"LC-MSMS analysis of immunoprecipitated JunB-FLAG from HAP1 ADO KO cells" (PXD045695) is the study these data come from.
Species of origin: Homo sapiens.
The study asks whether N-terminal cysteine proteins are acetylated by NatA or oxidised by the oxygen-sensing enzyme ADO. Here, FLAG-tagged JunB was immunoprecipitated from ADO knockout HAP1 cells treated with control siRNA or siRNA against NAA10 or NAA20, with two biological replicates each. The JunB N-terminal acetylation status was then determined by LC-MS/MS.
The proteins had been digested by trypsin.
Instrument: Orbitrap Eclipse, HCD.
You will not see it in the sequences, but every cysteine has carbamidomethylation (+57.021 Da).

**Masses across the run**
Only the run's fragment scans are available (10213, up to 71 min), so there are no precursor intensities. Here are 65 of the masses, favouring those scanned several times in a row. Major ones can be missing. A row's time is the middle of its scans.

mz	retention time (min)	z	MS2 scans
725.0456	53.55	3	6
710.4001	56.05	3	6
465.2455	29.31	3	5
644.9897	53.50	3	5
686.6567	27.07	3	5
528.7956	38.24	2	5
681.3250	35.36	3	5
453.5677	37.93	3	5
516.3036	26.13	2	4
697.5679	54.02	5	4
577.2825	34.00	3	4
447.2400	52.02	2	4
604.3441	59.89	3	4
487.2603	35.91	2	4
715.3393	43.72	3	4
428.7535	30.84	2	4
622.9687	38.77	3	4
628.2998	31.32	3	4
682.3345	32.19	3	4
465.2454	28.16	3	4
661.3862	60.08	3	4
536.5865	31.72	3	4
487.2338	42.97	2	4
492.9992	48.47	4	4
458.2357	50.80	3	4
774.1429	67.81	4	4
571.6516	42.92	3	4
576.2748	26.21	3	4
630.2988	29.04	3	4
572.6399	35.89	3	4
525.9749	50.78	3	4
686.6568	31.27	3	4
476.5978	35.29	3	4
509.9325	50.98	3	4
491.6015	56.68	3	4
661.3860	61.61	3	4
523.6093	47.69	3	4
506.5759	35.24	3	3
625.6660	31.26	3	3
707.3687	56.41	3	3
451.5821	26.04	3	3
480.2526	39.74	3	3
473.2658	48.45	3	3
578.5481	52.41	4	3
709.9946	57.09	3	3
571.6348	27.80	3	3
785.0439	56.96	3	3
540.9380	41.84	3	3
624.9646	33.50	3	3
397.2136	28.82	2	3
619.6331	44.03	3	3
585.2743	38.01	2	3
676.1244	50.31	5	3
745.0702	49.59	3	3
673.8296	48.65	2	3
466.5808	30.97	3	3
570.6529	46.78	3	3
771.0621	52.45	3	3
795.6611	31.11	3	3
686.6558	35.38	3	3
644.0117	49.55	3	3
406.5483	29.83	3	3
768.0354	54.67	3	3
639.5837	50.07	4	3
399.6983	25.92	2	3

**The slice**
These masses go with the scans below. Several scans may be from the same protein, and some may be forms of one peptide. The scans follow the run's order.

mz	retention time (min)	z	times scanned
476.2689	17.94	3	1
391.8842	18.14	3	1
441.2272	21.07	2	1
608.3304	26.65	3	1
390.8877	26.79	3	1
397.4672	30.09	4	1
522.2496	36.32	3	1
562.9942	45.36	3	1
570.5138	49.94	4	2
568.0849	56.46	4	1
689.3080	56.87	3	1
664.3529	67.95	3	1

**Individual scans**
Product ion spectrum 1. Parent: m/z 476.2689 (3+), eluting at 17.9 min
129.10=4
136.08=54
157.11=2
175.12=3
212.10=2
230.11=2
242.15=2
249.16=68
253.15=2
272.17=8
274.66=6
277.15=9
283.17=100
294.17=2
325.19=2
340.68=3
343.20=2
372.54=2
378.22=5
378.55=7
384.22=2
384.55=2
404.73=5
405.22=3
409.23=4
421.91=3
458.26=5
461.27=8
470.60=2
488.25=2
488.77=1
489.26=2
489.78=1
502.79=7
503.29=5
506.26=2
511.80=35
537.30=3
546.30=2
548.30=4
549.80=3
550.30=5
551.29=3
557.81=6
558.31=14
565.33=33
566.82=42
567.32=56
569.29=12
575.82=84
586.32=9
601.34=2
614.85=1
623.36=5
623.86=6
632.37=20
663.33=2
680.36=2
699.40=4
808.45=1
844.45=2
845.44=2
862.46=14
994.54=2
Ions assigned: 136.08 (immonium Y) | 157.11 (y1-H2O) | 175.12 (y1) | 212.10 (QT-H2O internal) | 230.11 (QT internal) | 242.15 (IQ internal) | 249.16 (a2) | 272.17 (y2) | 274.66 (y4-NH3²⁺) | 277.15 (b2) | 283.17 (y4²⁺) | 294.17 (HR internal) | 325.19 (IQT-H2O internal) | 340.68 (y5²⁺) | 343.20 (IQT internal) | 384.22 (y9³⁺) | 384.55 (y9³⁺ isotope) | 404.73 (y6²⁺) | 421.91 (y10³⁺) | 458.26 (TLKD internal) | 461.27 (y7²⁺) | 470.60 (precursor-NH3³⁺) | 488.25 (b4-H2O) | 502.79 (y8-H2O²⁺) | 503.29 (y8-NH3²⁺) | 506.26 (b4) | 511.80 (y8²⁺) | 548.30 (y4-NH3) | 565.33 (y4) | 566.82 (y9-H2O²⁺) | 567.32 (y9-NH3²⁺) | 575.82 (y9²⁺) | 601.34 (b5-H2O) | 623.36 (y10-H2O²⁺) | 623.86 (y10-H2O²⁺ isotope) | 632.37 (y10²⁺) | 663.33 (y5-NH3) | 680.36 (y5) | 808.45 (y6) | 844.45 (b7-H2O) | 845.44 (b7-NH3) | 862.46 (b7)
Candidate: YIQTLKDHRPR
Probability: 0.99
Source protein: Chitinase domain-containing protein 1 (CHID1, Q9BWS9)

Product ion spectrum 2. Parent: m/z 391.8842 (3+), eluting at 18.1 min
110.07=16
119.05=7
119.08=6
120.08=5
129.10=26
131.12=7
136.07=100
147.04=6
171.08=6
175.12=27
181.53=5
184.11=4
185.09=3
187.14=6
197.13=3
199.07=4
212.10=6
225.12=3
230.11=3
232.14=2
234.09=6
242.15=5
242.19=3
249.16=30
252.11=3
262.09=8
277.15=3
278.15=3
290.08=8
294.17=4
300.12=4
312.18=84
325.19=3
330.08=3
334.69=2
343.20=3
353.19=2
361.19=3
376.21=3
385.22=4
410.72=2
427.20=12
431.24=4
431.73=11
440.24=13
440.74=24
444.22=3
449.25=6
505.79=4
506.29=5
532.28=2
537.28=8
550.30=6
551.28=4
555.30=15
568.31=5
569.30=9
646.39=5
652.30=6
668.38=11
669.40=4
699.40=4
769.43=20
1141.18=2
Against scan 1, the neutral mass is about 253.15 Da lighter. The peaks in common include that scan's b2 and y1. Shifted by that mass, divided by the ion's charge: that scan's y4 to 312.18 (y2 here), y5 to 427.20 (y3 here), y6 to 555.30 (y4 here), y6²⁺ to 278.15 (y4²⁺ here), y7²⁺ to 334.69 (y5²⁺ here).
Ions assigned: 110.07 (immonium H) | 136.07 (immonium Y) | 175.12 (y1) | 212.10 (QT-H2O internal) | 230.11 (QT internal) | 242.15 (IQ internal) | 242.19 (LK internal) | 249.16 (a2) | 277.15 (b2) | 278.15 (y4²⁺) | 294.17 (y2-H2O) | 312.18 (y2) | 325.19 (IQT-H2O internal) | 334.69 (y5²⁺) | 343.20 (IQT internal) | 376.21 (y6-H2O²⁺) | 385.22 (y6²⁺) | 427.20 (y3) | 431.73 (b7²⁺) | 440.24 (y7-H2O²⁺) | 440.74 (y7-NH3²⁺) | 449.25 (y7²⁺) | 505.79 (y8²⁺) | 537.28 (y4-H2O) | 555.30 (y4) | 668.38 (y5) | 769.43 (y6)
Candidate: YIQTLKDHR
Probability: 0.99
Source protein: Chitinase domain-containing protein 1 (CHID1, Q9BWS9)

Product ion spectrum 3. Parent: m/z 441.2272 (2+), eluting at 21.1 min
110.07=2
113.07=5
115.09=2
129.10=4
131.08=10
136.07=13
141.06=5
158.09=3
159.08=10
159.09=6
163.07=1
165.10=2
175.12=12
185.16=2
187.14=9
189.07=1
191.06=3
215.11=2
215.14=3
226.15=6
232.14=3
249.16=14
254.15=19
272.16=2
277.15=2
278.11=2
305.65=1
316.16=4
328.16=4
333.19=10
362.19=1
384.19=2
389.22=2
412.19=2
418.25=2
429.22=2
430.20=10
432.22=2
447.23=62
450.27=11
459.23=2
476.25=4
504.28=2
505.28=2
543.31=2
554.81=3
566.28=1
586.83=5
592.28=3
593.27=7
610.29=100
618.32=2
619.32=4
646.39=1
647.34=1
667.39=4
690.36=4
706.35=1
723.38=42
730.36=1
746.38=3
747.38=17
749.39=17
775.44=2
Ions assigned: 131.08 (a2) | 136.07 (immonium Y) | 141.06 (b2-H2O) | 158.09 (y1-NH3) | 159.08 (b2) | 175.12 (y1) | 187.14 (TL-CO internal) | 215.11 (y2-NH3) | 215.14 (TL internal) | 232.14 (y2) | 249.16 (LY-CO internal) | 254.15 (b3-H2O) | 272.16 (b3) | 277.15 (LY internal) | 278.11 (YN internal) | 305.65 (y5²⁺) | 316.16 (y3-NH3) | 333.19 (y3) | 362.19 (y6²⁺) | 429.22 (y4-H2O) | 430.20 (y4-NH3) | 432.22 (precursor-H2O²⁺) | 447.23 (y4) | 592.28 (y5-H2O) | 593.27 (y5-NH3) | 610.29 (y5) | 706.35 (y6-NH3) | 723.38 (y6)
Candidate: GTLYNTGR
Probability: 0.99
Source protein: Carbonic anhydrase-related protein 11 (CA11, O75493)

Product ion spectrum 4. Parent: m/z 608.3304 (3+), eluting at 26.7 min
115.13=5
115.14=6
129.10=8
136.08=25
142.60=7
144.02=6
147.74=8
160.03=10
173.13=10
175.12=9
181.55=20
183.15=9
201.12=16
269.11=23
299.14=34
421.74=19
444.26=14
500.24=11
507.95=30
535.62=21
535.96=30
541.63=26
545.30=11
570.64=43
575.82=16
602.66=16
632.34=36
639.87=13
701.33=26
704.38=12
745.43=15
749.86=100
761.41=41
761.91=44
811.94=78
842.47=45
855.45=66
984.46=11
Ions assigned: 136.08 (immonium Y) | 173.13 (a2) | 175.12 (y1) | 201.12 (b2) | 507.95 (y14³⁺) | 541.63 (y15³⁺) | 570.64 (y16³⁺) | 575.82 (y10²⁺) | 602.66 (precursor-NH3³⁺) | 639.87 (y11²⁺) | 704.38 (y12²⁺) | 761.41 (y14²⁺) | 761.91 (y14²⁺ isotope) | 811.94 (y15²⁺) | 855.45 (y16²⁺)
Candidate: LSTGGEKLRGTLYNTGR
Probability: 0.90
Source protein: Carbonic anhydrase-related protein 11 (CA11, O75493)
Another precursor seems to contribute: MHIEKDETPLSTPTAR [z=3] - 269.11 (b2) | 444.26 (y4) | 545.30 (y5) | 632.34 (y6) | 842.47 (y8)

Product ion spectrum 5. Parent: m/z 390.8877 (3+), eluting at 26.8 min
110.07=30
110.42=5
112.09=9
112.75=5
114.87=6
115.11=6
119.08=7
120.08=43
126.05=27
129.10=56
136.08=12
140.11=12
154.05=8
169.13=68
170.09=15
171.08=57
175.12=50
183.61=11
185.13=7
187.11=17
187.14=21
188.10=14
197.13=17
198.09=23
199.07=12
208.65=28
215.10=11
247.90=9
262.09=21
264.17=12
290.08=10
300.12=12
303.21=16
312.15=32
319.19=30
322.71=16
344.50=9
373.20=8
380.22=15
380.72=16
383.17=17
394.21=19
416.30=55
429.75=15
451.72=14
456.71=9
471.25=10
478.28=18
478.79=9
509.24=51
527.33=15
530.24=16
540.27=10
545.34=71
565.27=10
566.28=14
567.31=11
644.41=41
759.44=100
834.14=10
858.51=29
Ions assigned: 112.09 (immonium R-NH3) | 169.13 (PV-CO internal) | 175.12 (y1) | 187.11 (VD-CO internal) | 188.10 (a2) | 197.13 (PV internal) | 198.09 (b2-H2O) | 199.07 (b2-NH3) | 208.65 (y3²⁺) | 215.10 (VD internal) | 264.17 (y4-H2O²⁺) | 303.21 (y2) | 312.15 (PVD internal) | 319.19 (y8³⁺) | 322.71 (y5²⁺) | 380.22 (y6²⁺) | 394.21 (b4-H2O) | 416.30 (y3) | 429.75 (y7²⁺) | 478.28 (y8²⁺) | 509.24 (b5-H2O) | 527.33 (y4-H2O) | 545.34 (y4) | 644.41 (y5) | 759.44 (y6) | 858.51 (y7)
Candidate: QSPVDVELKR
Probability: 0.99
Source protein: Carbonic anhydrase-related protein 11 (CA11, O75493)

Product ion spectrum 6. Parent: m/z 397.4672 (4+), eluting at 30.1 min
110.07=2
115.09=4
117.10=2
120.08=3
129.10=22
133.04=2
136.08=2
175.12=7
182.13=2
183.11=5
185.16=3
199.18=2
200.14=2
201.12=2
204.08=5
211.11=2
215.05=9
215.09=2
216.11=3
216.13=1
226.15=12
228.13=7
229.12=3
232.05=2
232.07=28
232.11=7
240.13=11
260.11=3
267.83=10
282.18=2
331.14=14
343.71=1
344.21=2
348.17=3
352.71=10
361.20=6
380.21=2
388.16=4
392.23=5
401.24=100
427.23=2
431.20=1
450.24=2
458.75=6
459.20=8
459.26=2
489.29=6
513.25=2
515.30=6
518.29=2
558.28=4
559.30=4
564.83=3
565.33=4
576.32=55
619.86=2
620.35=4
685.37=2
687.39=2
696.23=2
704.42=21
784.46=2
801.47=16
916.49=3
Ions assigned: 133.04 (immonium C(cam)) | 175.12 (y1) | 200.14 (VQ-CO internal) | 201.12 (LD-CO internal) | 204.08 (a2) | 226.15 (PK internal) | 228.13 (VQ internal) | 229.12 (LD internal) | 232.07 (b2) | 232.11 (CV-CO internal) | 260.11 (CV internal) | 267.83 (y6³⁺) | 331.14 (b3) | 343.71 (y5-H2O²⁺) | 352.71 (y5²⁺) | 361.20 (y2) | 388.16 (CVQ internal) | 392.23 (y6-H2O²⁺) | 401.24 (y6²⁺) | 450.24 (y7-NH3²⁺) | 458.75 (y7²⁺) | 459.20 (b4) | 489.29 (y3) | 515.30 (y8²⁺) | 559.30 (y4-NH3) | 564.83 (y9²⁺) | 565.33 (y9²⁺ isotope) | 576.32 (y4) | 620.35 (y10-NH3²⁺) | 687.39 (y5-NH3) | 704.42 (y5) | 801.47 (y6) | 916.49 (y7)
Candidate: ACVQVLDPKSKWR
Probability: 0.99
Source protein: Chitinase domain-containing protein 1 (CHID1, Q9BWS9)

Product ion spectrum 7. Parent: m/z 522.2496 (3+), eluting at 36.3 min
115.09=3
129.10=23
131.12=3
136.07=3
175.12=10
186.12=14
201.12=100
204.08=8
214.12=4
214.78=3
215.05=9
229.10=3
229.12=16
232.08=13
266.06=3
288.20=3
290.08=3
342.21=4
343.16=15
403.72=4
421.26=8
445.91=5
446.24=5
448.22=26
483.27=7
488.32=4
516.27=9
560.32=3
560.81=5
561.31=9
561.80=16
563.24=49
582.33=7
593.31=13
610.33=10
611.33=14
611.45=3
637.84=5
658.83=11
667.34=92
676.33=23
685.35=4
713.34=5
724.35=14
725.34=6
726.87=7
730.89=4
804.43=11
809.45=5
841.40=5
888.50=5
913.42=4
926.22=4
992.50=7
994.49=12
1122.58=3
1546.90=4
Ions assigned: 175.12 (y1) | 204.08 (a2) | 232.08 (b2) | 421.26 (y3) | 593.31 (y5) | 610.33 (PREVQ internal) | 658.83 (y11-NH3²⁺) | 667.34 (y11²⁺) | 685.35 (a6) | 713.34 (b6) | 724.35 (y6) | 841.40 (b7)
Candidate: ACPREVQMGDFVR
Probability: 0.99
Source protein: Peptidyl-prolyl cis-trans isomerase FKBP10 (FKBP10, Q96AY3)

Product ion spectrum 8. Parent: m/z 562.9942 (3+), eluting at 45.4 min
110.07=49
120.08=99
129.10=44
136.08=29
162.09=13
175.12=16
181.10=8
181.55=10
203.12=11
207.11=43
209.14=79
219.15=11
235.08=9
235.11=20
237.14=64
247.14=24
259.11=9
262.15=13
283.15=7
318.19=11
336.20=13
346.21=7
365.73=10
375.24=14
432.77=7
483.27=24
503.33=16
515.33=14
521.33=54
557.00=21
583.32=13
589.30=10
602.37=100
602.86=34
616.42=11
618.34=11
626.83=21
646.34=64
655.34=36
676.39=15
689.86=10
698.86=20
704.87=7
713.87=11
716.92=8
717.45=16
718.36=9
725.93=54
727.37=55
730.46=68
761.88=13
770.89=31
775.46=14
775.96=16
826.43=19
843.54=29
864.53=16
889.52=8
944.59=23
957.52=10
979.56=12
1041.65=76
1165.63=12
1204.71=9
Ions assigned: 110.07 (immonium H) | 120.08 (immonium F) | 136.08 (immonium Y) | 175.12 (y1) | 209.14 (a2) | 219.15 (VF-CO internal) | 237.14 (b2) | 247.14 (VF internal) | 318.19 (b3-H2O) | 336.20 (b3) | 346.21 (VVF internal) | 365.73 (y6²⁺) | 483.27 (b4) | 515.33 (y4) | 521.33 (y9²⁺) | 557.00 (precursor-H2O³⁺) | 602.37 (y5) | 602.86 (y10²⁺) | 618.34 (a5) | 646.34 (b5) | 676.39 (y11²⁺) | 716.92 (y12-H2O²⁺) | 725.93 (y12²⁺) | 730.46 (y6) | 775.46 (y13²⁺) | 775.96 (y13²⁺ isotope) | 826.43 (b7-H2O) | 843.54 (y7) | 944.59 (y8) | 957.52 (b8) | 1041.65 (y9) | 1204.71 (y10)
Candidate: HVVFYPTLKSLQVR
Probability: 0.99
Source protein: Chitinase domain-containing protein 1 (CHID1, Q9BWS9)

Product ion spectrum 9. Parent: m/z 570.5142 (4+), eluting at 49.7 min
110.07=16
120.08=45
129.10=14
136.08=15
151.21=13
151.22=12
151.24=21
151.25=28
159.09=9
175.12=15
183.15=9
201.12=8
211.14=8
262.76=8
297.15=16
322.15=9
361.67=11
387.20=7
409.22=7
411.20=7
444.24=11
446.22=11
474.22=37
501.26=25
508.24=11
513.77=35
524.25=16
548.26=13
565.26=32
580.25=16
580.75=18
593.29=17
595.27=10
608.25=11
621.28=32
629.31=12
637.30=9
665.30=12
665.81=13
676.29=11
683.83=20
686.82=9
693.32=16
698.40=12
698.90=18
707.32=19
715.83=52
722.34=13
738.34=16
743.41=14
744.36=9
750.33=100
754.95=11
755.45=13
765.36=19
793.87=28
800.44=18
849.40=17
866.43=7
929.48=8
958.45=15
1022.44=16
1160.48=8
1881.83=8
Ions assigned: 110.07 (immonium H) | 120.08 (immonium F) | 159.09 (immonium W) | 175.12 (y1) | 201.12 (VT internal) | 322.15 (y2) | 409.22 (TGLH internal) | 444.24 (y3-CH4SO) | 446.22 (a4) | 474.22 (b4) | 501.26 (y4-CH4SO) | 508.24 (y3) | 565.26 (y4) | 580.25 (y9²⁺) | 580.75 (y9²⁺ isotope) | 593.29 (a5) | 621.28 (b5) | 629.31 (b11²⁺) | 665.30 (y11²⁺) | 676.29 (y5-NH3) | 683.83 (y12-CH4SO²⁺) | 686.82 (b12²⁺) | 693.32 (y5) | 707.32 (y12-NH3²⁺) | 715.83 (y12²⁺) | 750.33 (b6) | 765.36 (y13²⁺) | 793.87 (b14²⁺) | 849.40 (b7) | 1022.44 (y8)
Candidate: GREMFEVTGLHDVDQGWM(ox)R
Probability: 0.99
Source protein: Chitinase domain-containing protein 1 (CHID1, Q9BWS9)

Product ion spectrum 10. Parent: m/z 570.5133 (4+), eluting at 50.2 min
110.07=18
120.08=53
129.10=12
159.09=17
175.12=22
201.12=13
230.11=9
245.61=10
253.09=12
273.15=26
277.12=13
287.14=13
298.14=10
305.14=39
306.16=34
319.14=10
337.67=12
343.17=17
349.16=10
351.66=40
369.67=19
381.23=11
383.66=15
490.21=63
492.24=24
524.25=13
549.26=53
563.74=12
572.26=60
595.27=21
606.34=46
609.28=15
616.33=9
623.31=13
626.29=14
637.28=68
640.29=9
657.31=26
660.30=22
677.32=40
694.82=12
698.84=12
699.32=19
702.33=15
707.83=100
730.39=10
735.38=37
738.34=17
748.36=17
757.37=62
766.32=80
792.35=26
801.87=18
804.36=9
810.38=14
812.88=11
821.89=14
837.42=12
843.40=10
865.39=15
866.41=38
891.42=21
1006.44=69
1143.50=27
Ions assigned: 110.07 (immonium H) | 120.08 (immonium F) | 159.09 (immonium W) | 175.12 (y1) | 201.12 (VT internal) | 245.61 (b4²⁺) | 253.09 (HD internal) | 277.12 (FE internal) | 306.16 (y2) | 319.14 (b5²⁺) | 343.17 (b3) | 383.66 (b6²⁺) | 490.21 (b4) | 492.24 (y3) | 549.26 (y4) | 563.74 (y9-NH3²⁺) | 572.26 (y9²⁺) | 609.28 (a5) | 637.28 (b5) | 657.31 (y11²⁺) | 660.30 (y5-NH3) | 677.32 (y5) | 694.82 (b12²⁺) | 699.32 (y12-NH3²⁺) | 702.33 (b6-CH4SO) | 707.83 (y12²⁺) | 748.36 (y13-H2O²⁺) | 757.37 (y13²⁺) | 766.32 (b6) | 792.35 (y6) | 801.87 (b14²⁺) | 812.88 (y14-H2O²⁺) | 821.89 (y14²⁺) | 865.39 (b7) | 891.42 (y7) | 1006.44 (y8) | 1143.50 (y9)
Candidate: GREM(ox)FEVTGLHDVDQGWMR
Probability: 0.99
Source protein: Chitinase domain-containing protein 1 (CHID1, Q9BWS9)

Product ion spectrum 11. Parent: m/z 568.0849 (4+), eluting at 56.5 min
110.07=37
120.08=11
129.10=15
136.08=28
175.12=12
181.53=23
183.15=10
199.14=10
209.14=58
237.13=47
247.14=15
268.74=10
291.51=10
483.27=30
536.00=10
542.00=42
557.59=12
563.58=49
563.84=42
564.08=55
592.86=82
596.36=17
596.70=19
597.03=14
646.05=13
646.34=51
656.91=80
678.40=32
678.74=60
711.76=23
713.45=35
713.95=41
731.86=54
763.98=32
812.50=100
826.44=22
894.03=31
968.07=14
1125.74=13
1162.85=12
Compared with scan 8, the neutral mass is about 582.35 Da heavier. Shared peaks include that scan's b2, b4, b5 and y1. Shifted by that mass, divided by the ion's charge: that scan's y6²⁺ to 656.91 (y11²⁺ here), y9²⁺ to 812.50 (y14²⁺ here), y10²⁺ to 894.03 (y15²⁺ here).
Ions assigned: 110.07 (immonium H) | 120.08 (immonium F) | 136.08 (immonium Y) | 175.12 (y1) | 199.14 (VV internal) | 209.14 (a2) | 237.13 (b2) | 247.14 (VF internal) | 483.27 (b4) | 542.00 (y14³⁺) | 563.58 (precursor-H2O⁴⁺) | 563.84 (precursor-NH3⁴⁺) | 564.08 (precursor-NH3⁴⁺ isotope) | 592.86 (y10²⁺) | 596.36 (y15³⁺) | 646.34 (b5) | 656.91 (y11²⁺) | 678.40 (y17³⁺) | 678.74 (y17³⁺ isotope) | 713.45 (y12²⁺) | 713.95 (y12²⁺ isotope) | 763.98 (y13²⁺) | 812.50 (y14²⁺) | 826.44 (b7-H2O) | 894.03 (y15²⁺)
Candidate: HVVFYPTLKSLQVRLELAR
Probability: 0.90
Source protein: Chitinase domain-containing protein 1 (CHID1, Q9BWS9)

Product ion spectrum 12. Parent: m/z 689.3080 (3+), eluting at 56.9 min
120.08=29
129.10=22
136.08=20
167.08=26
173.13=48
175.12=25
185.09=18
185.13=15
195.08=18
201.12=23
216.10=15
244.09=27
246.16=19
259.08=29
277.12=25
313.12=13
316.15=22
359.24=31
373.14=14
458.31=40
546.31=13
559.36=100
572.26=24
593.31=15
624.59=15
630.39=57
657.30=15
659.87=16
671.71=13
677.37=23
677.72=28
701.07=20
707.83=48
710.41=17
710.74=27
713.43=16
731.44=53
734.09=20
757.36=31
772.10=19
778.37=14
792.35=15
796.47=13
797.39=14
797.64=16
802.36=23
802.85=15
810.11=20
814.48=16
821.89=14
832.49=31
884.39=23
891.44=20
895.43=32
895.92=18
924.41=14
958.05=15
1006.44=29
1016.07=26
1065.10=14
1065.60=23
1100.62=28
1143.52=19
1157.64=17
Against scan 10, the neutral mass is about 213.12 Da lighter. Shared peaks include scan 10's y6, y8, y9, y9²⁺, y11²⁺, y12²⁺, y13²⁺ and y14²⁺.
Ions assigned: 120.08 (immonium F) | 175.12 (y1) | 259.08 (b2-H2O) | 572.26 (y9²⁺) | 657.30 (y11²⁺) | 707.83 (y12²⁺) | 757.36 (y13²⁺) | 792.35 (y6) | 821.89 (y14²⁺) | 895.43 (y15²⁺) | 1006.44 (y8) | 1143.52 (y9)
Candidate: EM(ox)FEVTGLHDVDQGWMR
Probability: 0.99
Source protein: Chitinase domain-containing protein 1 (CHID1, Q9BWS9)

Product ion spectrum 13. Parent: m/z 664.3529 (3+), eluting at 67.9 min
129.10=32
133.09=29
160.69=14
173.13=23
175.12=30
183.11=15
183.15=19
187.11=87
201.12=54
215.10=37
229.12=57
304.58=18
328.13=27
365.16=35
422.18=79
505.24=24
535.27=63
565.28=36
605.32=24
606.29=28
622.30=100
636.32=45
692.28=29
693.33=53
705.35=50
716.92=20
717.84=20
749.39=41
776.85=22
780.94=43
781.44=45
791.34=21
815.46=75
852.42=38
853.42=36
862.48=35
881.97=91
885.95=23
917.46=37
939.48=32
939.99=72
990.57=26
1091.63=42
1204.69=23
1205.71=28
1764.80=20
Ions assigned: 175.12 (y1) | 201.12 (a2) | 229.12 (b2) | 636.32 (y5) | 716.92 (y12²⁺) | 749.39 (y6) | 780.94 (y14²⁺) | 781.44 (y14²⁺ isotope) | 862.48 (y7) | 881.97 (y16²⁺) | 939.48 (y17²⁺) | 939.99 (y17²⁺ isotope) | 990.57 (y8) | 1091.63 (y9) | 1204.69 (y10)
Candidate: LDSDGADLLTKLLQFEGR
Probability: 0.99
Source protein: Cyclin-dependent kinase 16 (CDK16, Q00536)

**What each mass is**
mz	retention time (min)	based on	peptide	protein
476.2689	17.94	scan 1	YIQTLKDHRPR	CHID1
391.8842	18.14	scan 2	YIQTLKDHR	CHID1
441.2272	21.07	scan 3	GTLYNTGR	CA11
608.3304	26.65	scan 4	LSTGGEKLRGTLYNTGR	CA11
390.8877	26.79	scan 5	QSPVDVELKR	CA11
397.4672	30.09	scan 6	ACVQVLDPKSKWR	CHID1
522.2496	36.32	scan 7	ACPREVQMGDFVR	FKBP10
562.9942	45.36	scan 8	HVVFYPTLKSLQVR	CHID1
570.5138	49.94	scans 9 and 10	GREM(ox)FEVTGLHDVDQGWMR	CHID1
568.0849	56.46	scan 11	HVVFYPTLKSLQVRLELAR	CHID1
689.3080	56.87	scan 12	EM(ox)FEVTGLHDVDQGWMR	CHID1
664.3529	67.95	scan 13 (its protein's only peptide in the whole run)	LDSDGADLLTKLLQFEGR	CDK16 (rests on one peptide)

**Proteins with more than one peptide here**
- Scans 1, 2, 6, 8, 9, 10, 11 and 12: 7 peptides of Chitinase domain-containing protein 1 (CHID1, Q9BWS9). These scans cover residues 117-135, 280-292, 321-331 and 353-371 of its 393 residues.
- Scans 3, 4 and 5: 3 peptides of Carbonic anhydrase-related protein 11 (CA11, O75493). These scans cover residues 68-77 and 89-105 of its 328 residues.